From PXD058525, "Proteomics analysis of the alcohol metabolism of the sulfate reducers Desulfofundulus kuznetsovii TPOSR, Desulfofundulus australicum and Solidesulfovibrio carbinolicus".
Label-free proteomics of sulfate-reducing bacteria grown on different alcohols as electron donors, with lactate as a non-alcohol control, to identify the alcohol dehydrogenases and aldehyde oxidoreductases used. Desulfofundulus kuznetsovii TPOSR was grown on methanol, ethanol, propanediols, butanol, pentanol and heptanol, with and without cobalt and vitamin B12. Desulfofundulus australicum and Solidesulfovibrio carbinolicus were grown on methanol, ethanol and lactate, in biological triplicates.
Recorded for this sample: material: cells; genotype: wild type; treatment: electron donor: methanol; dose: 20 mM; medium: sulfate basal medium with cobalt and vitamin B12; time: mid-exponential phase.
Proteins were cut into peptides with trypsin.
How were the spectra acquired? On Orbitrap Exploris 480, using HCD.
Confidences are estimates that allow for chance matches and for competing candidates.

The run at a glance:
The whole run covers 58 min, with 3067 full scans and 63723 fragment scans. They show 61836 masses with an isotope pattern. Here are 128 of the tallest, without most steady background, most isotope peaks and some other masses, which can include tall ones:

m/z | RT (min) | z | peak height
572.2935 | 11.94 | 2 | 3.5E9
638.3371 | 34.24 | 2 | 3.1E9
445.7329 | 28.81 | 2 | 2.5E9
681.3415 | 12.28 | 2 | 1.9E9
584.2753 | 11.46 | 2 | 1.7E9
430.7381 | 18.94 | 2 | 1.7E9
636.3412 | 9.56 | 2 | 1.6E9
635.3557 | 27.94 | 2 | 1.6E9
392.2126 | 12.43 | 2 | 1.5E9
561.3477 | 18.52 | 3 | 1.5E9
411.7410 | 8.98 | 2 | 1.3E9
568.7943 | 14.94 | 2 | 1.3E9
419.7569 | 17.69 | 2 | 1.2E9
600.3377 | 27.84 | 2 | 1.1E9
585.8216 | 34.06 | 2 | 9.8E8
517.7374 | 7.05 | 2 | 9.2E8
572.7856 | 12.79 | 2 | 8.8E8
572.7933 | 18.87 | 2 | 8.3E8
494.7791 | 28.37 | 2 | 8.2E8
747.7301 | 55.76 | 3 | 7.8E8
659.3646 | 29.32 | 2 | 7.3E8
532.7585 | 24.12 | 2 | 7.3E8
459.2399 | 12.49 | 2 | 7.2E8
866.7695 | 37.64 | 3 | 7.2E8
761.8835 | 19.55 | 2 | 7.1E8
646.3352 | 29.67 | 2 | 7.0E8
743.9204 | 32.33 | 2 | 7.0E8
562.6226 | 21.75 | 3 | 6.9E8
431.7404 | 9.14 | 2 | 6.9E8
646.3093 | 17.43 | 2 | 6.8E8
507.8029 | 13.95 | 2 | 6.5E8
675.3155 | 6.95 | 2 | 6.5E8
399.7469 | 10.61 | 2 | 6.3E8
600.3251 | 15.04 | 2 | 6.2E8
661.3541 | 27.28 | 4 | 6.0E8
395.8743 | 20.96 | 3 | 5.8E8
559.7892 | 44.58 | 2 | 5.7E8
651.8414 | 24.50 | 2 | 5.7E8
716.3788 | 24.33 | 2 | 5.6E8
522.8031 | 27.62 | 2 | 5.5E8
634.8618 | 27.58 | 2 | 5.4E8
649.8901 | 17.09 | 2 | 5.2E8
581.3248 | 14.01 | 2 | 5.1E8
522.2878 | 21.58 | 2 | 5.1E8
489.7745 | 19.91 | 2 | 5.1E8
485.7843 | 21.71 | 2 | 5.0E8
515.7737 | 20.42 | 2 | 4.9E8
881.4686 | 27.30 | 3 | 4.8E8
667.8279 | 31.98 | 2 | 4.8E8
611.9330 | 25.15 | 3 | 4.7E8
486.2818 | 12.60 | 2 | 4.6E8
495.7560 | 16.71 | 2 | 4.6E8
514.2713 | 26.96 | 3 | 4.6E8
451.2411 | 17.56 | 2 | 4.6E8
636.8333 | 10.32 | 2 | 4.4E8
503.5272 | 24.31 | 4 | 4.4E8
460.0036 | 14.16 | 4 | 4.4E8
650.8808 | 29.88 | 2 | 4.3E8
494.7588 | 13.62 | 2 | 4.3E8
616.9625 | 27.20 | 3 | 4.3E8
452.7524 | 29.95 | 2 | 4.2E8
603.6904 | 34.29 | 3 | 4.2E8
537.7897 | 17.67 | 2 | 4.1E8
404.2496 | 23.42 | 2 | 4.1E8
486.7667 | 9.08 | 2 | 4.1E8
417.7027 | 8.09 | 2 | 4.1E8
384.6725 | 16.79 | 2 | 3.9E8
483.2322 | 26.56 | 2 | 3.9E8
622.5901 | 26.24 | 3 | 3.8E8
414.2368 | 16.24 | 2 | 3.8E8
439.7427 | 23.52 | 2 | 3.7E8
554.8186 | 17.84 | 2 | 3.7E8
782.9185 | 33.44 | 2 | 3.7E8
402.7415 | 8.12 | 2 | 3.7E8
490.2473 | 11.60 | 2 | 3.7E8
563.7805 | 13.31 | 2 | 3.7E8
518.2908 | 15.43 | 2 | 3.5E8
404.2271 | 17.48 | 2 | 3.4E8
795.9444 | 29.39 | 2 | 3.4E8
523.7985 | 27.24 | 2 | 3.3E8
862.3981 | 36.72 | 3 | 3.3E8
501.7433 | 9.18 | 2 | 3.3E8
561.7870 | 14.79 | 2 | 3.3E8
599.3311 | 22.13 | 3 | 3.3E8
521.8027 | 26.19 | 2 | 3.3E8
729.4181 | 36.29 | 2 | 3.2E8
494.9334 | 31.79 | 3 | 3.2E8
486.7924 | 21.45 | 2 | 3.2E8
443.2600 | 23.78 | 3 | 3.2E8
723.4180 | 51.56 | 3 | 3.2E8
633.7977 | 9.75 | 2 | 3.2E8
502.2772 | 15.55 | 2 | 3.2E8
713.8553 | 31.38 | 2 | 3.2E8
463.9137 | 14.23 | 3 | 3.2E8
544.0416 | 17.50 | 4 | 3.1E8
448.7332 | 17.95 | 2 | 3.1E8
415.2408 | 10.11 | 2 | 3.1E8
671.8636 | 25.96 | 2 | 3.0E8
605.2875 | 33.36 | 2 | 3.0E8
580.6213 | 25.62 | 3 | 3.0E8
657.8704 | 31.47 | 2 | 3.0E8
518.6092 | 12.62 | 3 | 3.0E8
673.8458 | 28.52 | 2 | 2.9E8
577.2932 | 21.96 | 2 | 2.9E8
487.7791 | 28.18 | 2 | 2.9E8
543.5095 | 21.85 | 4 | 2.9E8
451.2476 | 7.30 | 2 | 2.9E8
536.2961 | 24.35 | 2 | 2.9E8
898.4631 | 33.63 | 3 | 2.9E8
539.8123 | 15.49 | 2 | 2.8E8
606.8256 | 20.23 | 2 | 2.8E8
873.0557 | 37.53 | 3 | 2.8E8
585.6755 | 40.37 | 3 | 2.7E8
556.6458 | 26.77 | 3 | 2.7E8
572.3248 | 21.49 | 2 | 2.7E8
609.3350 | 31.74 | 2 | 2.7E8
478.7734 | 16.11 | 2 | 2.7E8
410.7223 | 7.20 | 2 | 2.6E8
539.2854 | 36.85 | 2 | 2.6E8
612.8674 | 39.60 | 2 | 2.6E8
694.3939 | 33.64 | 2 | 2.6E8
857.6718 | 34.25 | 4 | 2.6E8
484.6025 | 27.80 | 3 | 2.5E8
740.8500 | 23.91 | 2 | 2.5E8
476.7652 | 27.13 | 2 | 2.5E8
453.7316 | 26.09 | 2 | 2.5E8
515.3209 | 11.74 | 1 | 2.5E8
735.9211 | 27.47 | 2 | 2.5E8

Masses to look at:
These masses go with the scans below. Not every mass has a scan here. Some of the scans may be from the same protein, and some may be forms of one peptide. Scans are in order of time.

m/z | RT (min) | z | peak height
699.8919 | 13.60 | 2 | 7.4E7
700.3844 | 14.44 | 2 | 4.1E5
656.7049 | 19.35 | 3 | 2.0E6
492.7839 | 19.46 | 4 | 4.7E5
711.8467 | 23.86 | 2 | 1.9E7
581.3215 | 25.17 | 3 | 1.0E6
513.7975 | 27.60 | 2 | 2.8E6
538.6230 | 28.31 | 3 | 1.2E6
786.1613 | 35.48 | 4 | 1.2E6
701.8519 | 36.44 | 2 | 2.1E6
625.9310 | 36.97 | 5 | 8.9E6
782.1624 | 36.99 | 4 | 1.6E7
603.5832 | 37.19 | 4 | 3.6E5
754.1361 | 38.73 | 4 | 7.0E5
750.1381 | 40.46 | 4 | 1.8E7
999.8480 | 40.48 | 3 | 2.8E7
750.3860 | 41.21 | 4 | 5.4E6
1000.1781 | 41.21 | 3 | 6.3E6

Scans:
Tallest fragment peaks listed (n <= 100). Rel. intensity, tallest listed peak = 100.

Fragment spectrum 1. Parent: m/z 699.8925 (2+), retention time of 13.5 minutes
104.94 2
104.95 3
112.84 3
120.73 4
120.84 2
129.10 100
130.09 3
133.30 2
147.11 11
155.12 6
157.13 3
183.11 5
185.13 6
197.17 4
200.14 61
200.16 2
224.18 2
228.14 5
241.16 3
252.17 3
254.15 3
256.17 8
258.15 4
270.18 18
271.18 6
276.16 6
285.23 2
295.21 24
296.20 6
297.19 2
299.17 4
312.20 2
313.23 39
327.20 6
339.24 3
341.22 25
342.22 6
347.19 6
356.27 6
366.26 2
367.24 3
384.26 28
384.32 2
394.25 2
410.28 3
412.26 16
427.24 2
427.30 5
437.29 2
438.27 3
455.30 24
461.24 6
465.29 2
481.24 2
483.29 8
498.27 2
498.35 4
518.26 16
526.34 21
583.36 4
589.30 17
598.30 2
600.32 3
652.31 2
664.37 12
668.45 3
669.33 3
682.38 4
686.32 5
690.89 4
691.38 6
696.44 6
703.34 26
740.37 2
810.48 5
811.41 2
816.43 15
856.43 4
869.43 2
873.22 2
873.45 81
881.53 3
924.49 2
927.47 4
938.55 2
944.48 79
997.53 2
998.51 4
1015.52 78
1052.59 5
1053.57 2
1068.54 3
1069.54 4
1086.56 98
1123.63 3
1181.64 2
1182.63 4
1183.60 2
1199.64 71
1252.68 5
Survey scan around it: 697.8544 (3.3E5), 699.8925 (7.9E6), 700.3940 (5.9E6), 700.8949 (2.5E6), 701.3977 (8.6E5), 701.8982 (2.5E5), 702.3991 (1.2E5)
Labelled peaks:
| m/z | ion |
|---|---|
| 129.10 | y1-H2O |
| 130.09 | y1-NH3 |
| 147.11 | y1 |
| 157.13 | int LA-CO |
| 183.11 | b2-NH3 |
| 185.13 | int LA |
| 200.14 | b2 |
| 228.14 | int LN |
| 256.17 | int LAA |
| 258.15 | y2-H2O |
| 276.16 | y2 |
| 285.23 | a3 |
| 295.21 | b3-H2O |
| 296.20 | b3-NH3 |
| 299.17 | int LNA |
| 313.23 | b3 |
| 327.20 | int LAAA |
| 347.19 | y3 |
| 356.27 | a4 |
| 366.26 | b4-H2O |
| 367.24 | b4-NH3 |
| 384.26 | b4 |
| 427.30 | a5 |
| 437.29 | b5-H2O |
| 438.27 | b5-NH3 |
| 455.30 | b5 |
| 461.24 | y4 |
| 498.35 | a6 |
| 518.26 | y5 |
| 526.34 | b6 |
| 583.36 | b7 |
| 589.30 | y6 |
| 600.32 | y13 2+ |
| 664.37 | y14 2+ |
| 668.45 | a8 |
| 686.32 | y7-NH3 |
| 690.89 | p-H2O 2+ |
| 691.38 | p-NH3 2+ |
| 696.44 | b8 |
| 703.34 | y7 |
| 810.48 | b9 |
| 816.43 | y8 |
| 856.43 | y9-NH3 |
| 873.45 | y9 |
| 881.53 | b10 |
| 927.47 | y10-NH3 |
| 938.55 | b11 |
| 944.48 | y10 |
| 1015.52 | y11 |
| 1052.59 | b12 |
| 1068.54 | y12-H2O |
| 1069.54 | y12-NH3 |
| 1086.56 | y12 |
| 1123.63 | b13 |
| 1181.64 | y13-H2O |
| 1199.64 | y13 |
| 1252.68 | b14 |
Call: AKLAAAGLNAGNAEK
Confidence: near certain
Could also be: n/a
Source protein: 4Fe-4S dicluster domain-containing protein (C3Y92_00575, A0A4V0YQC4, Solidesulfovibrio carbinolicus)

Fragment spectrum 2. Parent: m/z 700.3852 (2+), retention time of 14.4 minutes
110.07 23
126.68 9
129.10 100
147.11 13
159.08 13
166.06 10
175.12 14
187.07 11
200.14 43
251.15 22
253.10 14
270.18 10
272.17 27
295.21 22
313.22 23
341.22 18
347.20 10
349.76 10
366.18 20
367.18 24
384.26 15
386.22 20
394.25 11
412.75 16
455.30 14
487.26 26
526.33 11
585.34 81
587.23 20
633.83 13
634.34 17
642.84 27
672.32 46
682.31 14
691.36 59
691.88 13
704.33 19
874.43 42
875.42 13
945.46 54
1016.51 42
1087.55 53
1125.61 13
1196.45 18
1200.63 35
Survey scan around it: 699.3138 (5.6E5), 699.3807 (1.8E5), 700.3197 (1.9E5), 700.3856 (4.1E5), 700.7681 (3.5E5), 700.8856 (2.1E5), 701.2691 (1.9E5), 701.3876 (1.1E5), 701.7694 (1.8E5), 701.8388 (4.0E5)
Labelled peaks:
| m/z | ion |
|---|---|
| 129.10 | y1-H2O |
| 147.11 | y1 |
| 200.14 | b2 |
| 295.21 | b3-H2O |
| 313.22 | b3 |
| 347.20 | y3 |
| 384.26 | b4 |
| 455.30 | b5 |
| 526.33 | b6 |
| 691.88 | p-NH3 2+ |
| 704.33 | y7 |
| 874.43 | y9 |
| 945.46 | y10 |
| 1016.51 | y11 |
| 1087.55 | y12 |
| 1200.63 | y13 |
Call: AKLAAAGLNAGN(+0.98)AEK
Confidence: toss-up
Could also be: AKLAAAGLN(+0.98)AGNAEK (toss-up)
Positional isomers that this scan does not fully resolve.
Source protein: 4Fe-4S dicluster domain-containing protein (C3Y92_00575, A0A4V0YQC4, Solidesulfovibrio carbinolicus)

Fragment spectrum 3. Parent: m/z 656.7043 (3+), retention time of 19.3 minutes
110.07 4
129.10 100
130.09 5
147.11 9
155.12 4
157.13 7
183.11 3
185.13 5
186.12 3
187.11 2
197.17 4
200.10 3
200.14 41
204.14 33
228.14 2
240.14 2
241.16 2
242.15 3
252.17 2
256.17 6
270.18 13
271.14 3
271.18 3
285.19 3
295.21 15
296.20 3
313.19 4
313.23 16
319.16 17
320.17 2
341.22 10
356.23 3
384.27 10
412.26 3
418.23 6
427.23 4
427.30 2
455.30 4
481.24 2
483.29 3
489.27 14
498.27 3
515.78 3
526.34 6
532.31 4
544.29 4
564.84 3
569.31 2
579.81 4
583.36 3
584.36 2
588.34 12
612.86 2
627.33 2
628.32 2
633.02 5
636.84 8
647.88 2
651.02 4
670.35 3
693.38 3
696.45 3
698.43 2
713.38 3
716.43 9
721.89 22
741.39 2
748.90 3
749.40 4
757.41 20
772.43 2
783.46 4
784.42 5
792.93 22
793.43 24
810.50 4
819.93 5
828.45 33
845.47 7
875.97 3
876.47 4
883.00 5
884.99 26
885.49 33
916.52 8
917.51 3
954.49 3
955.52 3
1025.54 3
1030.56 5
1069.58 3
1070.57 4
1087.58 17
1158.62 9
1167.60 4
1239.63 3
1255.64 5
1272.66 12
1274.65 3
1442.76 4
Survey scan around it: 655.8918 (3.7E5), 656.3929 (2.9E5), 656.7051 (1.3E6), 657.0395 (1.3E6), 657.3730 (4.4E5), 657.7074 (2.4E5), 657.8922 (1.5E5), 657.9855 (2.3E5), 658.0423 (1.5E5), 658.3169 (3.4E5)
Relative to scan 1, the neutral mass is about 569.32 Da heavier. Recurring here: scan 1's b2, b3, b5, b6, b7, b8, b9 and y1. Shifted by that mass: that scan's y2 to 845.47 (y8 here), y3 to 916.52 (y9 here), y4 to 1030.56 (y10 here), y5 to 1087.58 (y11 here), y6 to 1158.62 (y12 here).
Labelled peaks:
| m/z | ion |
|---|---|
| 129.10 | y1-H2O |
| 130.09 | y1-NH3 |
| 147.11 | y1 |
| 157.13 | int LA-CO |
| 183.11 | b2-NH3 |
| 185.13 | int LA |
| 186.12 | y2-H2O |
| 187.11 | y2-NH3 |
| 200.10 | int AAG |
| 200.14 | b2 |
| 204.14 | y2 |
| 228.14 | int LN |
| 242.15 | int AGL |
| 256.17 | int LAA |
| 270.18 | int VAV |
| 271.14 | int AAAG |
| 295.21 | b3-H2O |
| 296.20 | b3-NH3 |
| 313.19 | int AAGL |
| 313.23 | b3 |
| 319.16 | y3 |
| 418.23 | y4 |
| 427.30 | a5 |
| 455.30 | b5 |
| 489.27 | y5 |
| 515.78 | y10 2+ |
| 526.34 | b6 |
| 544.29 | y11 2+ |
| 579.81 | y12 2+ |
| 583.36 | b7 |
| 588.34 | y6 |
| 628.32 | y13-NH3 2+ |
| 633.02 | y20 3+ |
| 636.84 | y13 2+ |
| 651.02 | p-NH3 3+ |
| 693.38 | y14 2+ |
| 696.45 | b8 |
| 698.43 | y7-H2O |
| 713.38 | y15-NH3 2+ |
| 716.43 | y7 |
| 721.89 | y15 2+ |
| 748.90 | y16-NH3 2+ |
| 749.40 | y16-NH3 2+ iso1 |
| 757.41 | y16 2+ |
| 784.42 | y17-NH3 2+ |
| 792.93 | y17 2+ |
| 793.43 | y17 2+ iso1 |
| 810.50 | b9 |
| 819.93 | y18-NH3 2+ |
| 828.45 | y18 2+ |
| 845.47 | y8 |
| 876.47 | y19-NH3 2+ |
| 883.00 | b19 2+ |
| 884.99 | y19 2+ |
| 885.49 | y19 2+ iso1 |
| 916.52 | y9 |
| 1030.56 | y10 |
| 1069.58 | y11-H2O |
| 1070.57 | y11-NH3 |
| 1087.58 | y11 |
| 1158.62 | y12 |
| 1255.64 | y13-NH3 |
| 1272.66 | y13 |
| 1442.76 | y15 |
Call: AKLAAAGLNAGNAEKVAVDGK
Confidence: near certain
Could also be: n/a
Source protein: 4Fe-4S dicluster domain-containing protein (C3Y92_00575, A0A4V0YQC4, Solidesulfovibrio carbinolicus)

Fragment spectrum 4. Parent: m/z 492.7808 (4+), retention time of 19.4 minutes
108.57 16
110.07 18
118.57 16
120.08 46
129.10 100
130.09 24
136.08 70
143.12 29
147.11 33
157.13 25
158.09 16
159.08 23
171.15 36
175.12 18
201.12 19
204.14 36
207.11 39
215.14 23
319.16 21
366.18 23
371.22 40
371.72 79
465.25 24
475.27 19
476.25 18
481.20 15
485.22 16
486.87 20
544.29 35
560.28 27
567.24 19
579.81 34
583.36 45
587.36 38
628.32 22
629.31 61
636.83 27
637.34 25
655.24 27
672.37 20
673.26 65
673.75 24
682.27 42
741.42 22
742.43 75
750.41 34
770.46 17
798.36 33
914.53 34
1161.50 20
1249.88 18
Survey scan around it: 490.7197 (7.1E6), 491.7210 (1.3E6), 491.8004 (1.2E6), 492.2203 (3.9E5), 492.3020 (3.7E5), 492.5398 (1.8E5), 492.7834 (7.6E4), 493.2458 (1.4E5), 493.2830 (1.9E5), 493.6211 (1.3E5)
Same neutral mass as scan 3, in a different charge state and at about the same time. Shared peaks include that scan's b7, y1, y2, y3, y11 2+, y12 2+ and y13 2+.
Labelled peaks:
| m/z | ion |
|---|---|
| 129.10 | y1-H2O |
| 130.09 | y1-NH3 |
| 147.11 | y1 |
| 204.14 | y2 |
| 319.16 | y3 |
| 544.29 | y11 2+ |
| 579.81 | y12 2+ |
| 583.36 | b7 |
| 628.32 | y13-NH3 2+ |
| 636.83 | y13 2+ |
Call: AKLAAAGLNAGNAEKVAVDGK
Confidence: very likely
Could also be: n/a
Source protein: 4Fe-4S dicluster domain-containing protein (C3Y92_00575, A0A4V0YQC4, Solidesulfovibrio carbinolicus)

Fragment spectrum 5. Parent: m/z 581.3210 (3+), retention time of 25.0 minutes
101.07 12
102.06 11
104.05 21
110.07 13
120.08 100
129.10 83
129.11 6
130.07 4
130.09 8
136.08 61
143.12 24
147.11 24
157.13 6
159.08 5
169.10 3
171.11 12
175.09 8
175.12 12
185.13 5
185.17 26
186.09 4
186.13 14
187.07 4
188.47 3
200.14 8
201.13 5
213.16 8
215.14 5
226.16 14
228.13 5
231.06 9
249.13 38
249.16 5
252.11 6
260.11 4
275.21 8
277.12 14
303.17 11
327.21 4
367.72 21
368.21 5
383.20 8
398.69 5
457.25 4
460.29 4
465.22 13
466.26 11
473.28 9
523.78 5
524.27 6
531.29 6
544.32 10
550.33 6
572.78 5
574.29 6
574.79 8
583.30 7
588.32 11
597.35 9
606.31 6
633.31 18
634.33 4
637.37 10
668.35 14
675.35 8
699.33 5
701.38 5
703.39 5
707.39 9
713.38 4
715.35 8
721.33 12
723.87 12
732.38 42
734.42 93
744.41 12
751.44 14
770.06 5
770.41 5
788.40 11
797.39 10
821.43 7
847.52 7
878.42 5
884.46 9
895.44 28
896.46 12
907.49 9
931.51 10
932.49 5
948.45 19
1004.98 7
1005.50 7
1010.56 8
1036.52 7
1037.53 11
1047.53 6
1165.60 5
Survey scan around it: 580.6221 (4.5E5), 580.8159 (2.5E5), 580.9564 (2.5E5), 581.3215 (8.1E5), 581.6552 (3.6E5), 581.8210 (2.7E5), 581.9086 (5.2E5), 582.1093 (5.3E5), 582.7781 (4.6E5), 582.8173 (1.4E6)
Labelled peaks:
| m/z | ion |
|---|---|
| 110.07 | immonium H |
| 120.08 | immonium F |
| 129.10 | y1-H2O |
| 130.09 | y1-NH3 |
| 136.08 | immonium Y |
| 147.11 | y1 |
| 186.13 | a2 |
| 275.21 | y2 |
| 367.72 | y7 2+ |
| 465.22 | b4 |
| 544.32 | int PAVYL |
| 550.33 | y5 |
| 588.32 | int PSFAGK |
| 633.31 | b6 |
| 637.37 | y6 |
| 715.35 | b7-NH3 |
| 732.38 | b7 |
| 734.42 | y7 |
| 847.52 | y8 |
| 878.42 | b8-NH3 |
| 895.44 | b8 |
| 1010.56 | y9 |
Call: NVHNPAVYLPSFAGKK
Confidence: near certain
Could also be: n/a
Source protein: 4Fe-4S dicluster domain-containing protein (C3Y92_00575, A0A4V0YQC4, Solidesulfovibrio carbinolicus)

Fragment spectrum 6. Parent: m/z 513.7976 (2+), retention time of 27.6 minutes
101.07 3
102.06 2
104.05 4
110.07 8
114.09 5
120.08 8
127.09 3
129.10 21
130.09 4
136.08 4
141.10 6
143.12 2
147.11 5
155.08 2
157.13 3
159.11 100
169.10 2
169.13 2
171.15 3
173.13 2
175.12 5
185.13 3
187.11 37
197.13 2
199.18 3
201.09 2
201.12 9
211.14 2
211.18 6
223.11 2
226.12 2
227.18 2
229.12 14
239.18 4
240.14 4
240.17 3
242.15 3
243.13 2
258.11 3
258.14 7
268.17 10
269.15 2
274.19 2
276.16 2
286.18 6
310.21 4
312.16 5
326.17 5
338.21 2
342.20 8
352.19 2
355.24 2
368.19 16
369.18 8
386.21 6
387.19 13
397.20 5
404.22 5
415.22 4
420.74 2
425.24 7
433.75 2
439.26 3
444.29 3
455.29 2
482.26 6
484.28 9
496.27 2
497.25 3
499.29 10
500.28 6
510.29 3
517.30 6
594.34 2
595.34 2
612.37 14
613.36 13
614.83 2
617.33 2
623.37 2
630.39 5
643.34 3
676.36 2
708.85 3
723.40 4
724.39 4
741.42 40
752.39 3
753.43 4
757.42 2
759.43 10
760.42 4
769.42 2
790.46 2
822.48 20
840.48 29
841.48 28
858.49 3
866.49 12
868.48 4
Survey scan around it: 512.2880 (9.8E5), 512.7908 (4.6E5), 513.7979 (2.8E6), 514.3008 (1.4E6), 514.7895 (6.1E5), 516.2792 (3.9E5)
Labelled peaks:
| m/z | ion |
|---|---|
| 101.07 | immonium Q |
| 102.06 | immonium E |
| 129.10 | y1-H2O |
| 130.09 | y1-NH3 |
| 147.11 | y1 |
| 159.11 | a2 |
| 169.10 | b2-H2O |
| 187.11 | b2 |
| 199.18 | int LL-CO |
| 201.12 | int VE-CO |
| 227.18 | int LL |
| 229.12 | int VE |
| 240.14 | y2-H2O |
| 242.15 | int LQ |
| 243.13 | int EL |
| 258.14 | y2 |
| 268.17 | b3-H2O |
| 286.18 | b3 |
| 342.20 | int VEL |
| 355.24 | int LLQ |
| 368.19 | y3-H2O |
| 369.18 | y3-NH3 |
| 386.21 | y3 |
| 415.22 | b4 |
| 420.74 | y7 2+ |
| 455.29 | int VELL |
| 482.26 | y4-NH3 |
| 484.28 | int ELLQ |
| 499.29 | y4 |
| 510.29 | b5-H2O |
| 595.34 | y5-NH3 |
| 612.37 | y5 |
| 724.39 | y6-NH3 |
| 741.42 | y6 |
| 822.48 | y7-H2O |
| 840.48 | y7 |
Call: SVVELLQE(-18.01)K
Confidence: very likely
Could also be: n/a
Source protein: 4Fe-4S dicluster domain-containing protein (C3Y92_00575, A0A4V0YQC4, Solidesulfovibrio carbinolicus)

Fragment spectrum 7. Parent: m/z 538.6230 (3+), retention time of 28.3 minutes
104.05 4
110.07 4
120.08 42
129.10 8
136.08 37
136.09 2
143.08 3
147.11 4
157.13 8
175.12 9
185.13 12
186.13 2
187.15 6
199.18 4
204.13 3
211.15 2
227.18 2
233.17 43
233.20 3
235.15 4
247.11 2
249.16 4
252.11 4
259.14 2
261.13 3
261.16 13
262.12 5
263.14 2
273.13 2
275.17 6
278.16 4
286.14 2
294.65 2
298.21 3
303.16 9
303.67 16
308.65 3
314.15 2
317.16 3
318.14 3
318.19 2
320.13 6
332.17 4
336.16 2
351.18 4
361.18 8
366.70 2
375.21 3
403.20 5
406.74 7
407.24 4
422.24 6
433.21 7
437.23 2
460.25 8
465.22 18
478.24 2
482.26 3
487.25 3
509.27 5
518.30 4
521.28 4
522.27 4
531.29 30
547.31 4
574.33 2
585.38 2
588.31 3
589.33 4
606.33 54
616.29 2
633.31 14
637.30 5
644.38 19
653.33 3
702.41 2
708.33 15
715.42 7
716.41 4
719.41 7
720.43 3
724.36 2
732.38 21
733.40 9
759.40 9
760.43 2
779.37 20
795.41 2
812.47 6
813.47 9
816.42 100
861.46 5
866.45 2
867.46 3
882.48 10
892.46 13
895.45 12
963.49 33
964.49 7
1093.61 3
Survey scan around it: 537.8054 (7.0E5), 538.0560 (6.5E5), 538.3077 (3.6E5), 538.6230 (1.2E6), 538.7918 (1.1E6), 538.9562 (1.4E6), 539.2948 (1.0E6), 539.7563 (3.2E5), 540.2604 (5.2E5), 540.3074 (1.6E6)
Compared with scan 5, this peptide measures about 128.09 Da lighter. The peaks in common include that scan's b4, b6, b7, b8 and y1. Moved by the same mass, divided by the ion's charge: that scan's y5 to 422.24 (y4 here), y6 to 509.27 (y5 here), y7 to 606.33 (y6 here), y7 2+ to 303.67 (y6 2+ here), y8 to 719.41 (y7 here).
Labelled peaks:
| m/z | ion |
|---|---|
| 110.07 | immonium H |
| 120.08 | immonium F |
| 129.10 | y1-H2O |
| 136.08 | immonium Y |
| 147.11 | y1 |
| 186.13 | a2 |
| 204.13 | y2 |
| 273.13 | b5-NH3 2+ |
| 275.17 | y3 |
| 303.67 | y6 2+ |
| 308.65 | b6-NH3 2+ |
| 314.15 | int PSF-H2O |
| 317.16 | b6 2+ |
| 332.17 | int PSF |
| 351.18 | b3 |
| 366.70 | b7 2+ |
| 403.20 | int PSFA |
| 422.24 | y4 |
| 437.23 | a4 |
| 465.22 | b4 |
| 509.27 | y5 |
| 588.31 | y6-H2O |
| 606.33 | y6 |
| 616.29 | b6-NH3 |
| 633.31 | b6 |
| 719.41 | y7 |
| 732.38 | b7 |
| 867.46 | a8 |
| 882.48 | y8 |
| 895.45 | b8 |
Call: NVHNPAVYLPSFAGK
Confidence: near certain
Could also be: n/a
Source protein: 4Fe-4S dicluster domain-containing protein (C3Y92_00575, A0A4V0YQC4, Solidesulfovibrio carbinolicus)

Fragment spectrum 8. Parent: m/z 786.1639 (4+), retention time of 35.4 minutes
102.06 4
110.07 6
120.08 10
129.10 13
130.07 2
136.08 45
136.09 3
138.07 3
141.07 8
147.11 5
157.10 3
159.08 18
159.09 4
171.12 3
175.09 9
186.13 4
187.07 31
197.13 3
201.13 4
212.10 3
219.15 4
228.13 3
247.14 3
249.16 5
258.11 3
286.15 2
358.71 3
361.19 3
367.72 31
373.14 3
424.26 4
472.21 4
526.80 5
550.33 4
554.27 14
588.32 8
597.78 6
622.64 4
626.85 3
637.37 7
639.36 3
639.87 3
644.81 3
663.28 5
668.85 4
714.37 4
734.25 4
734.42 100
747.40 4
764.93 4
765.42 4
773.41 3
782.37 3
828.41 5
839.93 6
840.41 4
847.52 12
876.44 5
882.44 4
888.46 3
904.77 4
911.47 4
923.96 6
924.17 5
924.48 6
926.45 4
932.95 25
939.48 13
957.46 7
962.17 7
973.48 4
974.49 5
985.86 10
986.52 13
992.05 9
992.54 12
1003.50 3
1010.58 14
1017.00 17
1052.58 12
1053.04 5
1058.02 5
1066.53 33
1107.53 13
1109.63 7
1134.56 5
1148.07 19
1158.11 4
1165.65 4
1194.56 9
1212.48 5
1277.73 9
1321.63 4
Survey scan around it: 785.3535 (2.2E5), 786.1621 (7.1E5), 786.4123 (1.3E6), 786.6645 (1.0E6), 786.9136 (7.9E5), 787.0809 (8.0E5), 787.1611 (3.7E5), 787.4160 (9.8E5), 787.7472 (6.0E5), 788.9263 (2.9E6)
Against scan 5, the neutral mass is about 1399.69 Da heavier. The peaks in common include that scan's y1, y5, y6, y7, y7 2+, y8 and y9.
Labelled peaks:
| m/z | ion |
|---|---|
| 102.06 | immonium E |
| 110.07 | immonium H |
| 120.08 | immonium F |
| 129.10 | y1-H2O |
| 136.08 | immonium Y |
| 147.11 | y1 |
| 159.08 | a2 |
| 159.09 | immonium W |
| 171.12 | int AV |
| 186.13 | int GK |
| 187.07 | b2 |
| 212.10 | int NP |
| 228.13 | int LN |
| 258.11 | b3 |
| 358.71 | y7-H2O 2+ |
| 367.72 | y7 2+ |
| 373.14 | b4 |
| 424.26 | y8 2+ |
| 472.21 | b5 |
| 550.33 | y5 |
| 588.32 | int PSFAGK |
| 637.37 | y6 |
| 639.36 | y12 2+ |
| 734.42 | y7 |
| 764.93 | y14 2+ |
| 828.41 | b8 |
| 847.52 | y8 |
| 923.96 | b17-H2O 2+ |
| 932.95 | b17 2+ |
| 957.46 | b9 |
| 962.17 | y26 3+ |
| 985.86 | y27 3+ |
| 992.05 | y19 2+ |
| 992.54 | y9-H2O |
| 1010.58 | y9 |
| 1017.00 | b19 2+ |
| 1058.02 | b20-NH3 2+ |
| 1066.53 | b20 2+ |
| 1109.63 | y10 |
| 1148.07 | b21 2+ |
| 1277.73 | y12 |
Call: GEADVDKLEW(+15.99)GALNVHNPAVYLPSFAGKK
Confidence: very likely
Could also be: n/a
Source protein: 4Fe-4S dicluster domain-containing protein (C3Y92_00575, A0A4V0YQC4, Solidesulfovibrio carbinolicus)

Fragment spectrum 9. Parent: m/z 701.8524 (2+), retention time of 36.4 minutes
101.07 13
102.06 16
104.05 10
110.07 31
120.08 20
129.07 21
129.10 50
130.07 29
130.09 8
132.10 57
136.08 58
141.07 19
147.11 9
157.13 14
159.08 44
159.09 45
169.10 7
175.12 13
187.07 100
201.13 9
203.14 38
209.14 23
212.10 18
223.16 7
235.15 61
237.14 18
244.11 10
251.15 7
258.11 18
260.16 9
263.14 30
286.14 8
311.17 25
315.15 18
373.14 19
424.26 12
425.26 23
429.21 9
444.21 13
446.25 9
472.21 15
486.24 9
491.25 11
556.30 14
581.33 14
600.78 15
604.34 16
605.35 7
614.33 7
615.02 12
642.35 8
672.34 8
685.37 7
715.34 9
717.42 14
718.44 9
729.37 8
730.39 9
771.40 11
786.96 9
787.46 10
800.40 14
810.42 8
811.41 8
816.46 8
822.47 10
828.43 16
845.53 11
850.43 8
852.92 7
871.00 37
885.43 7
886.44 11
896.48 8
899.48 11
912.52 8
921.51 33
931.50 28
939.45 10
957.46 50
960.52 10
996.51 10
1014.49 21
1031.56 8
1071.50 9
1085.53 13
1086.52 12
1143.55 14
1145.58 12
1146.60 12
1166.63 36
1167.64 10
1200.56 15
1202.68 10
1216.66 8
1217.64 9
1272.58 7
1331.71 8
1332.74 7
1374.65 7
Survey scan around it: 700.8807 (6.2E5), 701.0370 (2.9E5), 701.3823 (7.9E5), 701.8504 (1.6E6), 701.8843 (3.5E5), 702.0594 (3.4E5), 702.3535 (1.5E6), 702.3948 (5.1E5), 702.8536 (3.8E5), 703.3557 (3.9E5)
Relative to scan 8, this peptide measures about 1738.94 Da lighter. Shared peaks include that scan's b2, b3, b4, b5 and b9.
Labelled peaks:
| m/z | ion |
|---|---|
| 102.06 | immonium E |
| 132.10 | y1 |
| 159.08 | a2 |
| 159.09 | immonium W |
| 187.07 | b2 |
| 203.14 | y2 |
| 258.11 | b3 |
| 260.16 | y3 |
| 286.14 | int ADV |
| 315.15 | int WGA |
| 373.14 | b4 |
| 446.25 | y4 |
| 472.21 | b5 |
| 600.78 | b11 2+ |
| 715.34 | b7 |
| 810.42 | b8-H2O |
| 816.46 | y7 |
| 828.43 | b8 |
| 931.50 | y8 |
| 939.45 | b9-H2O |
| 957.46 | b9 |
| 1143.55 | b10 |
| 1145.58 | y10 |
| 1146.60 | y10 iso1 |
| 1200.56 | b11 |
Call: GEADVDKLEWGAL
Confidence: near certain
Could also be: n/a
Source protein: 4Fe-4S dicluster domain-containing protein (C3Y92_00575, A0A4V0YQC4, Solidesulfovibrio carbinolicus)

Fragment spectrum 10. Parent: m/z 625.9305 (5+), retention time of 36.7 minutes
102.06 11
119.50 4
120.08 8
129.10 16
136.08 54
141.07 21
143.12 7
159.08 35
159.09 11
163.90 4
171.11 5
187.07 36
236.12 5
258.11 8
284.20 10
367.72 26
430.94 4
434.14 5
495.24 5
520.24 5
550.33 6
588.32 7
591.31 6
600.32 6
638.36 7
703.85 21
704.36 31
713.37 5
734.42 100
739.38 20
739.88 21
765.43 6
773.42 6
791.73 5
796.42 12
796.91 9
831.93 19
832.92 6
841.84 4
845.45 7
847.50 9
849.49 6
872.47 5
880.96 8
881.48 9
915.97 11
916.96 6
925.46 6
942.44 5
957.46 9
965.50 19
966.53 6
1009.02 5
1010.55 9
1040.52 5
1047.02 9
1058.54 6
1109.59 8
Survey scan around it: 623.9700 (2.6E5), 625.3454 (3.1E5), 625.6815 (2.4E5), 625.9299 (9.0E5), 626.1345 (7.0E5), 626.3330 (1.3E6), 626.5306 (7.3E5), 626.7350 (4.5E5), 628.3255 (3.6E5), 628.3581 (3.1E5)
Relative to scan 8, this peptide measures about 16.01 Da lighter. The peaks in common include that scan's b2, b3, b9, y5, y7 and y7 2+. Moved by the same mass, divided by the ion's charge: that scan's b19 2+ to 1009.02, b20 2+ to 1058.54.
Labelled peaks:
| m/z | ion |
|---|---|
| 102.06 | immonium E |
| 120.08 | immonium F |
| 129.10 | y1-H2O |
| 136.08 | immonium Y |
| 143.12 | int AV-CO |
| 159.08 | a2 |
| 159.09 | immonium W |
| 171.11 | int AV |
| 187.07 | b2 |
| 258.11 | b3 |
| 367.72 | y7 2+ |
| 550.33 | y5 |
| 734.42 | y7 |
| 847.50 | y8 |
| 957.46 | b9 |
| 1009.02 | b19 2+ |
| 1058.54 | b20 2+ |
Call: GEADVDKLEWGALNVHNPAVYLPSFAGKK
Confidence: very likely
Could also be: n/a
Source protein: 4Fe-4S dicluster domain-containing protein (C3Y92_00575, A0A4V0YQC4, Solidesulfovibrio carbinolicus)

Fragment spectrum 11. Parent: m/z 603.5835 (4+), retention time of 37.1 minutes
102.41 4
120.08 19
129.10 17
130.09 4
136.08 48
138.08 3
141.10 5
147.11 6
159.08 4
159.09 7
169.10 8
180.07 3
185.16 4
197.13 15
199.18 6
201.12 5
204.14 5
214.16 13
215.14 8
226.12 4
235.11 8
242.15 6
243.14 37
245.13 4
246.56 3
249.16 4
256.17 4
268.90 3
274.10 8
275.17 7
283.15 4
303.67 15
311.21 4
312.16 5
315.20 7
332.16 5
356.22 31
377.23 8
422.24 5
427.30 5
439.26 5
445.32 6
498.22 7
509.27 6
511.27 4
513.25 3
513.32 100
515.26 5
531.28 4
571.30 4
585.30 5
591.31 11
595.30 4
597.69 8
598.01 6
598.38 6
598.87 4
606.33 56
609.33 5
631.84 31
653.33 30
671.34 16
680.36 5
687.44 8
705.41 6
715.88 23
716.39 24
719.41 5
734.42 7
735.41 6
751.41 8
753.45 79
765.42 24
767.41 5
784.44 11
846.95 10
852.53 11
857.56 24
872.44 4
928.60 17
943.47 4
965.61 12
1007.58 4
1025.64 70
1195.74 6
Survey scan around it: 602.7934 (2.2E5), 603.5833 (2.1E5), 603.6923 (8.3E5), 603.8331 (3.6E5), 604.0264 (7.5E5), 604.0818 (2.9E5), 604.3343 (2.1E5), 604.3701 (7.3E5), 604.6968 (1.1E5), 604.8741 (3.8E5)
Against scan 7, the neutral mass is about 797.46 Da heavier. Shared peaks include scan 7's y1, y2, y3, y4, y5, y6, y6 2+ and y7. Shifted by that mass, divided by the ion's charge: that scan's b6 2+ to 715.88 (b13 2+ here), b7 2+ to 765.42 (b14 2+ here).
Labelled peaks:
| m/z | ion |
|---|---|
| 120.08 | immonium F |
| 129.10 | y1-H2O |
| 130.09 | y1-NH3 |
| 136.08 | immonium Y |
| 147.11 | y1 |
| 159.09 | immonium W |
| 204.14 | y2 |
| 242.15 | int GAL |
| 275.17 | y3 |
| 303.67 | y6 2+ |
| 332.16 | int PSF |
| 422.24 | y4 |
| 509.27 | y5 |
| 606.33 | y6 |
| 631.84 | b11 2+ |
| 680.36 | b12 2+ |
| 715.88 | b13 2+ |
| 716.39 | b13 2+ iso1 |
| 719.41 | y7 |
| 765.42 | b14 2+ |
| 846.95 | b15 2+ |
Call: KLEWGALNVHNPAVYLPSFAGK
Confidence: near certain
Could also be: n/a
Source protein: 4Fe-4S dicluster domain-containing protein (C3Y92_00575, A0A4V0YQC4, Solidesulfovibrio carbinolicus)

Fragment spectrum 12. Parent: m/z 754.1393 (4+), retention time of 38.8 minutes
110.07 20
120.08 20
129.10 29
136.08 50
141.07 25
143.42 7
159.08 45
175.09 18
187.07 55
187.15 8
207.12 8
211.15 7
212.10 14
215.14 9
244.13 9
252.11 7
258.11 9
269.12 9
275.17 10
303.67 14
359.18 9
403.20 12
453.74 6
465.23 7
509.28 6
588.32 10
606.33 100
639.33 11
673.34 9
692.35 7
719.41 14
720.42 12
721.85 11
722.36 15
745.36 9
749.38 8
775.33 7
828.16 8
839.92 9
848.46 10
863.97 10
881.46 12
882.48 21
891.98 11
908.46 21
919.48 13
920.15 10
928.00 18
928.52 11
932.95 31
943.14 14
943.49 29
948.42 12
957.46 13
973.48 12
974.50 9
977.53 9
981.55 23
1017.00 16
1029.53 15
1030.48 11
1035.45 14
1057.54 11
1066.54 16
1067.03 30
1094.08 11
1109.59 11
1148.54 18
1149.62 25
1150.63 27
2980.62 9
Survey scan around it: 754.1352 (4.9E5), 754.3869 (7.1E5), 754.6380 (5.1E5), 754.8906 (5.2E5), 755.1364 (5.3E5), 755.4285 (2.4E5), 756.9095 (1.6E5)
Labelled peaks:
| m/z | ion |
|---|---|
| 110.07 | immonium H |
| 120.08 | immonium F |
| 129.10 | y1-H2O |
| 136.08 | immonium Y |
| 159.08 | a2 |
| 187.07 | b2 |
| 211.15 | int LP |
| 212.10 | int NP |
| 244.13 | int DK |
| 252.11 | int HN |
| 258.11 | b3 |
| 275.17 | y3 |
| 303.67 | y6 2+ |
| 403.20 | int PSFA |
| 509.28 | y5 |
| 588.32 | y6-H2O |
| 606.33 | y6 |
| 719.41 | y7 |
| 863.97 | y16 2+ |
| 882.48 | y8 |
| 919.48 | y25 3+ |
| 928.00 | y18 2+ |
| 932.95 | b17 2+ |
| 957.46 | b9 |
| 981.55 | y9 |
| 1017.00 | b19 2+ |
| 1066.54 | b20 2+ |
| 1067.03 | b20 2+ iso1 |
Call: GEADVDKLEW(+15.99)GALNVHNPAVYLPSFAGK
Confidence: toss-up
Could also be: n/a
Source protein: 4Fe-4S dicluster domain-containing protein (C3Y92_00575, A0A4V0YQC4, Solidesulfovibrio carbinolicus), if the peptide is right

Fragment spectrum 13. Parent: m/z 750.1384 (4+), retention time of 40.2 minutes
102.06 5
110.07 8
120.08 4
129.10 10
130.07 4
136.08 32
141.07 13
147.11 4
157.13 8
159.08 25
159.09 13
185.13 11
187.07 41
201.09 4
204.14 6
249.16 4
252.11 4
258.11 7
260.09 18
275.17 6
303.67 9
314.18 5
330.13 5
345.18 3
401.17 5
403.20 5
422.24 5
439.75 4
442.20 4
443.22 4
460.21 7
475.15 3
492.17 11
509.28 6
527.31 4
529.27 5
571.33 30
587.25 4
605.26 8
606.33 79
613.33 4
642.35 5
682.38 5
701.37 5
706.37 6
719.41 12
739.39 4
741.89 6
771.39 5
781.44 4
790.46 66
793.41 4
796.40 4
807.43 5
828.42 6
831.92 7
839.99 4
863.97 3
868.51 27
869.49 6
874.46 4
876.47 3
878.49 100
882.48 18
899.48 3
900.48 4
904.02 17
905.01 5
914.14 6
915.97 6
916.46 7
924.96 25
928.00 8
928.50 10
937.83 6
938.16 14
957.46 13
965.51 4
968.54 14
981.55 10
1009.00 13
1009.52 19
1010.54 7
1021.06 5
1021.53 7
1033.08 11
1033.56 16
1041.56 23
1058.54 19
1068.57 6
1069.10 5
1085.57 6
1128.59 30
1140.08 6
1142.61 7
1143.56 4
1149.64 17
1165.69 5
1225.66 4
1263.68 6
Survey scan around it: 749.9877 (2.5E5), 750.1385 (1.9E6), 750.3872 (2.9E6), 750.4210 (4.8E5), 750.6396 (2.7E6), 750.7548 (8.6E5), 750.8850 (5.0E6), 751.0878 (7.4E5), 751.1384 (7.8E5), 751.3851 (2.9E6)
Compared with scan 10, the neutral mass is about 128.09 Da lighter. The peaks in common include that scan's b2, b3, b9, b19 2+ and b20 2+. Shifted by that mass, divided by the ion's charge: scan 10's y5 to 422.24 (y4 here), y7 to 606.33 (y6 here), y7 2+ to 303.67 (y6 2+ here), y8 to 719.41 (y7 here).
Labelled peaks:
| m/z | ion |
|---|---|
| 102.06 | immonium E |
| 110.07 | immonium H |
| 120.08 | immonium F |
| 129.10 | y1-H2O |
| 136.08 | immonium Y |
| 147.11 | y1 |
| 159.08 | a2 |
| 159.09 | immonium W |
| 187.07 | b2 |
| 204.14 | y2 |
| 258.11 | b3 |
| 275.17 | y3 |
| 303.67 | y6 2+ |
| 330.13 | int DVD |
| 401.17 | int ADVD |
| 403.20 | int PSFA |
| 422.24 | y4 |
| 509.28 | y5 |
| 606.33 | y6 |
| 719.41 | y7 |
| 741.89 | y14-NH3 2+ |
| 807.43 | y15 2+ |
| 828.42 | b8 |
| 863.97 | y16 2+ |
| 882.48 | y8 |
| 899.48 | y17 2+ |
| 914.14 | y25 3+ |
| 924.96 | b17 2+ |
| 928.00 | y18 2+ |
| 928.50 | y18 2+ iso1 |
| 937.83 | y26 3+ |
| 938.16 | y26 3+ iso1 |
| 957.46 | b9 |
| 981.55 | y9 |
| 1009.00 | b19 2+ |
| 1021.06 | y19 2+ |
| 1058.54 | b20 2+ |
| 1085.57 | y20 2+ |
| 1140.08 | b21 2+ |
| 1149.64 | y11 |
| 1263.68 | y12 |
Call: GEADVDKLEWGALNVHNPAVYLPSFAGK
Confidence: near certain
Could also be: n/a
Source protein: 4Fe-4S dicluster domain-containing protein (C3Y92_00575, A0A4V0YQC4, Solidesulfovibrio carbinolicus)
Likely also present: SGDLSYPVFNFVR, 2+, precursor 750.88. Ions: b3 260.09, b5 460.21, y6 781.44, y7 878.49, y8 1041.56, y9 1128.59

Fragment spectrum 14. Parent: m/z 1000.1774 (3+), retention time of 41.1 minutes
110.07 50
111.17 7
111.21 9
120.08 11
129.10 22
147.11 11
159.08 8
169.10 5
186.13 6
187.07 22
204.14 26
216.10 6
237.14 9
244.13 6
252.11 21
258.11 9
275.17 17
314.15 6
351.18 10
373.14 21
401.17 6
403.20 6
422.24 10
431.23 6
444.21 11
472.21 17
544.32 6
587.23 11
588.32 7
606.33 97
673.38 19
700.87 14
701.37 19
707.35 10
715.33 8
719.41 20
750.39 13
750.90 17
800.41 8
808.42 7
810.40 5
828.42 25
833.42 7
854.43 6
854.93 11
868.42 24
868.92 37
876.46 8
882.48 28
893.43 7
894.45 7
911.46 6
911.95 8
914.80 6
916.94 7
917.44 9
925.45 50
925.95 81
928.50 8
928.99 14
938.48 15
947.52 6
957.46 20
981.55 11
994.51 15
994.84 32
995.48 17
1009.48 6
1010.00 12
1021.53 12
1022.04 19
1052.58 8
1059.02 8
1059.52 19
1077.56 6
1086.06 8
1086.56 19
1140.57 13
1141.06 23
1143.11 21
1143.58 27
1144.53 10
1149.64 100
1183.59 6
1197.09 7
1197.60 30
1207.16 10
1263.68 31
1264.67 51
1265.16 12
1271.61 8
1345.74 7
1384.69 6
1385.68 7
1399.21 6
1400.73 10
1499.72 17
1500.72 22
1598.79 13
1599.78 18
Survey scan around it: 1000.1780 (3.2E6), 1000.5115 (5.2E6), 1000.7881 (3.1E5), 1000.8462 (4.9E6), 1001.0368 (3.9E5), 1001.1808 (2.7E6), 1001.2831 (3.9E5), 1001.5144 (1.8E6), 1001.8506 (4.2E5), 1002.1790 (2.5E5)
Against scan 13, this peptide measures about 0.99 Da heavier. The peaks in common include scan 13's y3, y4, y6, y7, y8, y9, y11 and y12. Moved by the same mass, divided by the ion's charge: that scan's b17 2+ to 925.45, b19 2+ to 1009.48, b20 2+ to 1059.02, b21 2+ to 1140.57, y18 2+ to 928.50.
Labelled peaks:
| m/z | ion |
|---|---|
| 110.07 | immonium H |
| 120.08 | immonium F |
| 129.10 | y1-H2O |
| 147.11 | y1 |
| 159.08 | a2 |
| 169.10 | int PA |
| 186.13 | y2-H2O |
| 187.07 | b2 |
| 204.14 | y2 |
| 237.14 | int VH |
| 244.13 | int DK |
| 252.11 | int HN |
| 258.11 | b3 |
| 275.17 | y3 |
| 351.18 | int VHN |
| 373.14 | b4 |
| 401.17 | int ADVD |
| 403.20 | int PSFA |
| 422.24 | y4 |
| 431.23 | int PAVY |
| 444.21 | a5 |
| 472.21 | b5 |
| 544.32 | int PAVYL |
| 587.23 | b6 |
| 588.32 | y6-H2O |
| 606.33 | y6 |
| 700.87 | y13 2+ |
| 701.37 | y13 2+ iso1 |
| 715.33 | b7 |
| 719.41 | y7 |
| 810.40 | b8-H2O |
| 828.42 | b8 |
| 868.42 | b16 2+ |
| 868.92 | b16 2+ iso1 |
| 882.48 | y8 |
| 916.94 | b17-NH3 2+ |
| 917.44 | b17-NH3 2+ iso1 |
| 925.45 | b17 2+ |
| 925.95 | b17 2+ iso1 |
| 928.50 | y18 2+ |
| 957.46 | b9 |
| 981.55 | y9 |
| 994.51 | p-NH3 3+ |
| 994.84 | p-NH3 3+ iso1 |
| 1009.48 | b19 2+ |
| 1021.53 | y19 2+ |
| 1022.04 | y19 2+ iso1 |
| 1052.58 | y10 |
| 1059.02 | b20 2+ |
| 1059.52 | b20 2+ iso1 |
| 1077.56 | y20-NH3 2+ |
| 1086.06 | y20 2+ |
| 1086.56 | y20 2+ iso1 |
| 1140.57 | b21 2+ |
| 1149.64 | y11 |
| 1197.09 | b22 2+ |
| 1263.68 | y12 |
| 1271.61 | b12 |
| 1384.69 | b13 |
| 1400.73 | y13 |
| 1499.72 | b14 |
| 1500.72 | b14 iso1 |
| 1598.79 | b15 |
| 1599.78 | b15 iso1 |
Call: GEADVDKLEWGALN(+0.98)VHNPAVYLPSFAGK
Confidence: very likely
Could also be: n/a
Source protein: 4Fe-4S dicluster domain-containing protein (C3Y92_00575, A0A4V0YQC4, Solidesulfovibrio carbinolicus)

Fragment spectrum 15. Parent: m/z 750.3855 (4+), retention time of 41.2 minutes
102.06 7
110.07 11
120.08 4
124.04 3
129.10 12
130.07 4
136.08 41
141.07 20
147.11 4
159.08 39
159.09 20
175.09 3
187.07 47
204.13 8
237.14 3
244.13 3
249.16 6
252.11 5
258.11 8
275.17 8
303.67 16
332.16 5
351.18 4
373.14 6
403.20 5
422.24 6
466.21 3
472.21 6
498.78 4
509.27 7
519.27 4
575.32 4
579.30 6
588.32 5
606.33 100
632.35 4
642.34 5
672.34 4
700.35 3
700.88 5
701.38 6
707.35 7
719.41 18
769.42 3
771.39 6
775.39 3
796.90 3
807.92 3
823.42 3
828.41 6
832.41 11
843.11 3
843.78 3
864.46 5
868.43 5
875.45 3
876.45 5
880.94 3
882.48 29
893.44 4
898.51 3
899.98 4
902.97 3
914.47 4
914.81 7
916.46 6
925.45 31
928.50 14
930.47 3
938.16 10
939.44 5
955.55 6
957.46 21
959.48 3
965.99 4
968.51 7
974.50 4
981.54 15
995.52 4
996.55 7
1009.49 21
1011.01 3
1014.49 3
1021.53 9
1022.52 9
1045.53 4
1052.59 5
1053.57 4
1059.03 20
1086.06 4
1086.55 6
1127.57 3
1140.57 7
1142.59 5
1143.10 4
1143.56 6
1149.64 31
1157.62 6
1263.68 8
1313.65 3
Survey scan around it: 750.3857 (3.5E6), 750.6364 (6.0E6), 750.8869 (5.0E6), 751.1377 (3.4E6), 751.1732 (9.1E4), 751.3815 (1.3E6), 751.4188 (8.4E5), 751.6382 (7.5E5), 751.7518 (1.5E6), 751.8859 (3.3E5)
Same neutral mass as scan 14, in a different charge state and at about the same time. Shared peaks include scan 14's y9, y10, y11, y12, y13 2+, y18 2+, y19 2+ and y20 2+.
Labelled peaks:
| m/z | ion |
|---|---|
| 102.06 | immonium E |
| 110.07 | immonium H |
| 120.08 | immonium F |
| 129.10 | y1-H2O |
| 136.08 | immonium Y |
| 147.11 | y1 |
| 159.08 | a2 |
| 159.09 | immonium W |
| 187.07 | b2 |
| 204.13 | y2 |
| 237.14 | int VH |
| 244.13 | int DK |
| 252.11 | int HN |
| 258.11 | b3 |
| 275.17 | y3 |
| 303.67 | y6 2+ |
| 332.16 | int PSF |
| 351.18 | int VHN |
| 373.14 | b4 |
| 403.20 | int PSFA |
| 422.24 | y4 |
| 466.21 | int N(+0.98)VHN |
| 472.21 | b5 |
| 509.27 | y5 |
| 575.32 | y11 2+ |
| 588.32 | y6-H2O |
| 606.33 | y6 |
| 632.35 | y12 2+ |
| 700.88 | y13 2+ |
| 701.38 | y13 2+ iso1 |
| 719.41 | y7 |
| 807.92 | y15 2+ |
| 828.41 | b8 |
| 843.11 | y23 3+ |
| 864.46 | y16 2+ |
| 868.43 | b16 2+ |
| 882.48 | y8 |
| 899.98 | y17 2+ |
| 914.47 | y25 3+ |
| 914.81 | y25 3+ iso1 |
| 925.45 | b17 2+ |
| 928.50 | y18 2+ |
| 938.16 | y26 3+ |
| 939.44 | b9-H2O |
| 957.46 | b9 |
| 981.54 | y9 |
| 1009.49 | b19 2+ |
| 1021.53 | y19 2+ |
| 1052.59 | y10 |
| 1059.03 | b20 2+ |
| 1086.06 | y20 2+ |
| 1086.55 | y20 2+ iso1 |
| 1140.57 | b21 2+ |
| 1142.59 | y21 2+ |
| 1149.64 | y11 |
| 1263.68 | y12 |
Call: GEADVDKLEWGALN(+0.98)VHNPAVYLPSFAGK
Confidence: very likely
Could also be: n/a
Source protein: 4Fe-4S dicluster domain-containing protein (C3Y92_00575, A0A4V0YQC4, Solidesulfovibrio carbinolicus)

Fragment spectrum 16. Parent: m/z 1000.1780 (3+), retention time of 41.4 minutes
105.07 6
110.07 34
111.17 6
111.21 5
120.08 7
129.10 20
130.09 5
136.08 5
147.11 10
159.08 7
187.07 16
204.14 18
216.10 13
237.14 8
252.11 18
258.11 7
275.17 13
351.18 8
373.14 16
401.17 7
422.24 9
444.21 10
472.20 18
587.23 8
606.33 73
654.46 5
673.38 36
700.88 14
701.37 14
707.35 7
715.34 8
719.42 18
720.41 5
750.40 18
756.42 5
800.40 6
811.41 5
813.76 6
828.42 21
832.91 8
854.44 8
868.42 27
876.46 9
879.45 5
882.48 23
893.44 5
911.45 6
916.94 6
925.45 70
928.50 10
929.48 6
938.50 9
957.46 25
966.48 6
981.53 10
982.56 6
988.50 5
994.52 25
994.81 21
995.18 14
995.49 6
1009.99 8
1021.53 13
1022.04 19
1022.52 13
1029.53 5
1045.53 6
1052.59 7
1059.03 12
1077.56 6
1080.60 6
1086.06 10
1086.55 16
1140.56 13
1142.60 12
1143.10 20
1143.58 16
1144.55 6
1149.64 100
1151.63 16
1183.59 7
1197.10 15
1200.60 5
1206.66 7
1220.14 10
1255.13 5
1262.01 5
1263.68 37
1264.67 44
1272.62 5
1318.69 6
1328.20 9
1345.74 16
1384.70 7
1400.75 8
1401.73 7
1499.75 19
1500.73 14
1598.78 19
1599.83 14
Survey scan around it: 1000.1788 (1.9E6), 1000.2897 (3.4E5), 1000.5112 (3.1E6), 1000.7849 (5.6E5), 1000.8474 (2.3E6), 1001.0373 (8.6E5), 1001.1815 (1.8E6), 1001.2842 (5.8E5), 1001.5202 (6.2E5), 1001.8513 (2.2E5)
The same neutral mass as scan 15, at another charge and at about the same time. Recurring here: scan 15's y10, y11, y12, y13 2+, y18 2+, y19 2+, y20 2+ and y21 2+.
Labelled peaks:
| m/z | ion |
|---|---|
| 110.07 | immonium H |
| 120.08 | immonium F |
| 129.10 | y1-H2O |
| 130.09 | y1-NH3 |
| 136.08 | immonium Y |
| 147.11 | y1 |
| 159.08 | a2 |
| 187.07 | b2 |
| 204.14 | y2 |
| 237.14 | int VH |
| 252.11 | int HN |
| 258.11 | b3 |
| 275.17 | y3 |
| 351.18 | int VHN |
| 373.14 | b4 |
| 401.17 | int ADVD |
| 422.24 | y4 |
| 444.21 | a5 |
| 472.20 | b5 |
| 587.23 | b6 |
| 606.33 | y6 |
| 700.88 | y13 2+ |
| 701.37 | y13 2+ iso1 |
| 715.34 | b7 |
| 719.42 | y7 |
| 750.40 | y14 2+ |
| 828.42 | b8 |
| 868.42 | b16 2+ |
| 882.48 | y8 |
| 916.94 | b17-NH3 2+ |
| 925.45 | b17 2+ |
| 928.50 | y18 2+ |
| 957.46 | b9 |
| 994.52 | p-NH3 3+ |
| 1021.53 | y19 2+ |
| 1052.59 | y10 |
| 1059.03 | b20 2+ |
| 1077.56 | y20-NH3 2+ |
| 1086.06 | y20 2+ |
| 1086.55 | y20 2+ iso1 |
| 1140.56 | b21 2+ |
| 1142.60 | y21 2+ |
| 1143.10 | y21 2+ iso1 |
| 1149.64 | y11 |
| 1197.10 | b22 2+ |
| 1206.66 | y22 2+ |
| 1263.68 | y12 |
| 1384.70 | b13 |
| 1400.75 | y13 |
| 1598.78 | b15 |
Call: GEADVDKLEWGALN(+0.98)VHNPAVYLPSFAGK
Confidence: very likely
Could also be: n/a
Source protein: 4Fe-4S dicluster domain-containing protein (C3Y92_00575, A0A4V0YQC4, Solidesulfovibrio carbinolicus)

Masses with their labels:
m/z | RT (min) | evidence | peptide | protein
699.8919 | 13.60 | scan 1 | AKLAAAGLNAGNAEK | 4Fe-4S dicluster domain-containing protein (A0A4V0YQC4)
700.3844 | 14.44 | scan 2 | AKLAAAGLNAGN(+0.98)AEK (site uncertain) | 4Fe-4S dicluster domain-containing protein (A0A4V0YQC4)
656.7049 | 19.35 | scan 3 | AKLAAAGLNAGNAEKVAVDGK | 4Fe-4S dicluster domain-containing protein (A0A4V0YQC4)
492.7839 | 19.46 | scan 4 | AKLAAAGLNAGNAEKVAVDGK | 4Fe-4S dicluster domain-containing protein (A0A4V0YQC4)
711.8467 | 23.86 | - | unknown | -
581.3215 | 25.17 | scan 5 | NVHNPAVYLPSFAGKK | 4Fe-4S dicluster domain-containing protein (A0A4V0YQC4)
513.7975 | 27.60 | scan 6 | SVVELLQE(-18.01)K | 4Fe-4S dicluster domain-containing protein (A0A4V0YQC4)
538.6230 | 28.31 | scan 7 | NVHNPAVYLPSFAGK | 4Fe-4S dicluster domain-containing protein (A0A4V0YQC4)
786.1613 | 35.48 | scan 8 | GEADVDKLEW(+15.99)GALNVHNPAVYLPSFAGKK | 4Fe-4S dicluster domain-containing protein (A0A4V0YQC4)
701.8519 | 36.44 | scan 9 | GEADVDKLEWGAL | 4Fe-4S dicluster domain-containing protein (A0A4V0YQC4)
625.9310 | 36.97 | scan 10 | GEADVDKLEWGALNVHNPAVYLPSFAGKK | 4Fe-4S dicluster domain-containing protein (A0A4V0YQC4)
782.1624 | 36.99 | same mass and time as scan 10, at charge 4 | GEADVDKLEWGALNVHNPAVYLPSFAGKK | 4Fe-4S dicluster domain-containing protein (A0A4V0YQC4)
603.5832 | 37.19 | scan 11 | KLEWGALNVHNPAVYLPSFAGK | 4Fe-4S dicluster domain-containing protein (A0A4V0YQC4)
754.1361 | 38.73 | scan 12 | GEADVDKLEW(+15.99)GALNVHNPAVYLPSFAGK (only a guess) | 4Fe-4S dicluster domain-containing protein (A0A4V0YQC4), if the peptide is right
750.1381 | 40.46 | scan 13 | GEADVDKLEWGALNVHNPAVYLPSFAGK | 4Fe-4S dicluster domain-containing protein (A0A4V0YQC4)
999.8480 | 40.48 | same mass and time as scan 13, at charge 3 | GEADVDKLEWGALNVHNPAVYLPSFAGK | 4Fe-4S dicluster domain-containing protein (A0A4V0YQC4)
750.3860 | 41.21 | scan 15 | GEADVDKLEWGALN(+0.98)VHNPAVYLPSFAGK | 4Fe-4S dicluster domain-containing protein (A0A4V0YQC4)
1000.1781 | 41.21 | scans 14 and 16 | GEADVDKLEWGALN(+0.98)VHNPAVYLPSFAGK | 4Fe-4S dicluster domain-containing protein (A0A4V0YQC4)

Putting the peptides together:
- Scans 1, 2, 3, 4, 5, 6, 7, 8, 9, 10, 11, 13, 14, 15 and 16: 9 peptides of 4Fe-4S dicluster domain-containing protein (C3Y92_00575, A0A4V0YQC4, Solidesulfovibrio carbinolicus). These scans cover residues 40-68, 80-88 and 113-133 of its 323 residues. Scan 12 may belong here too.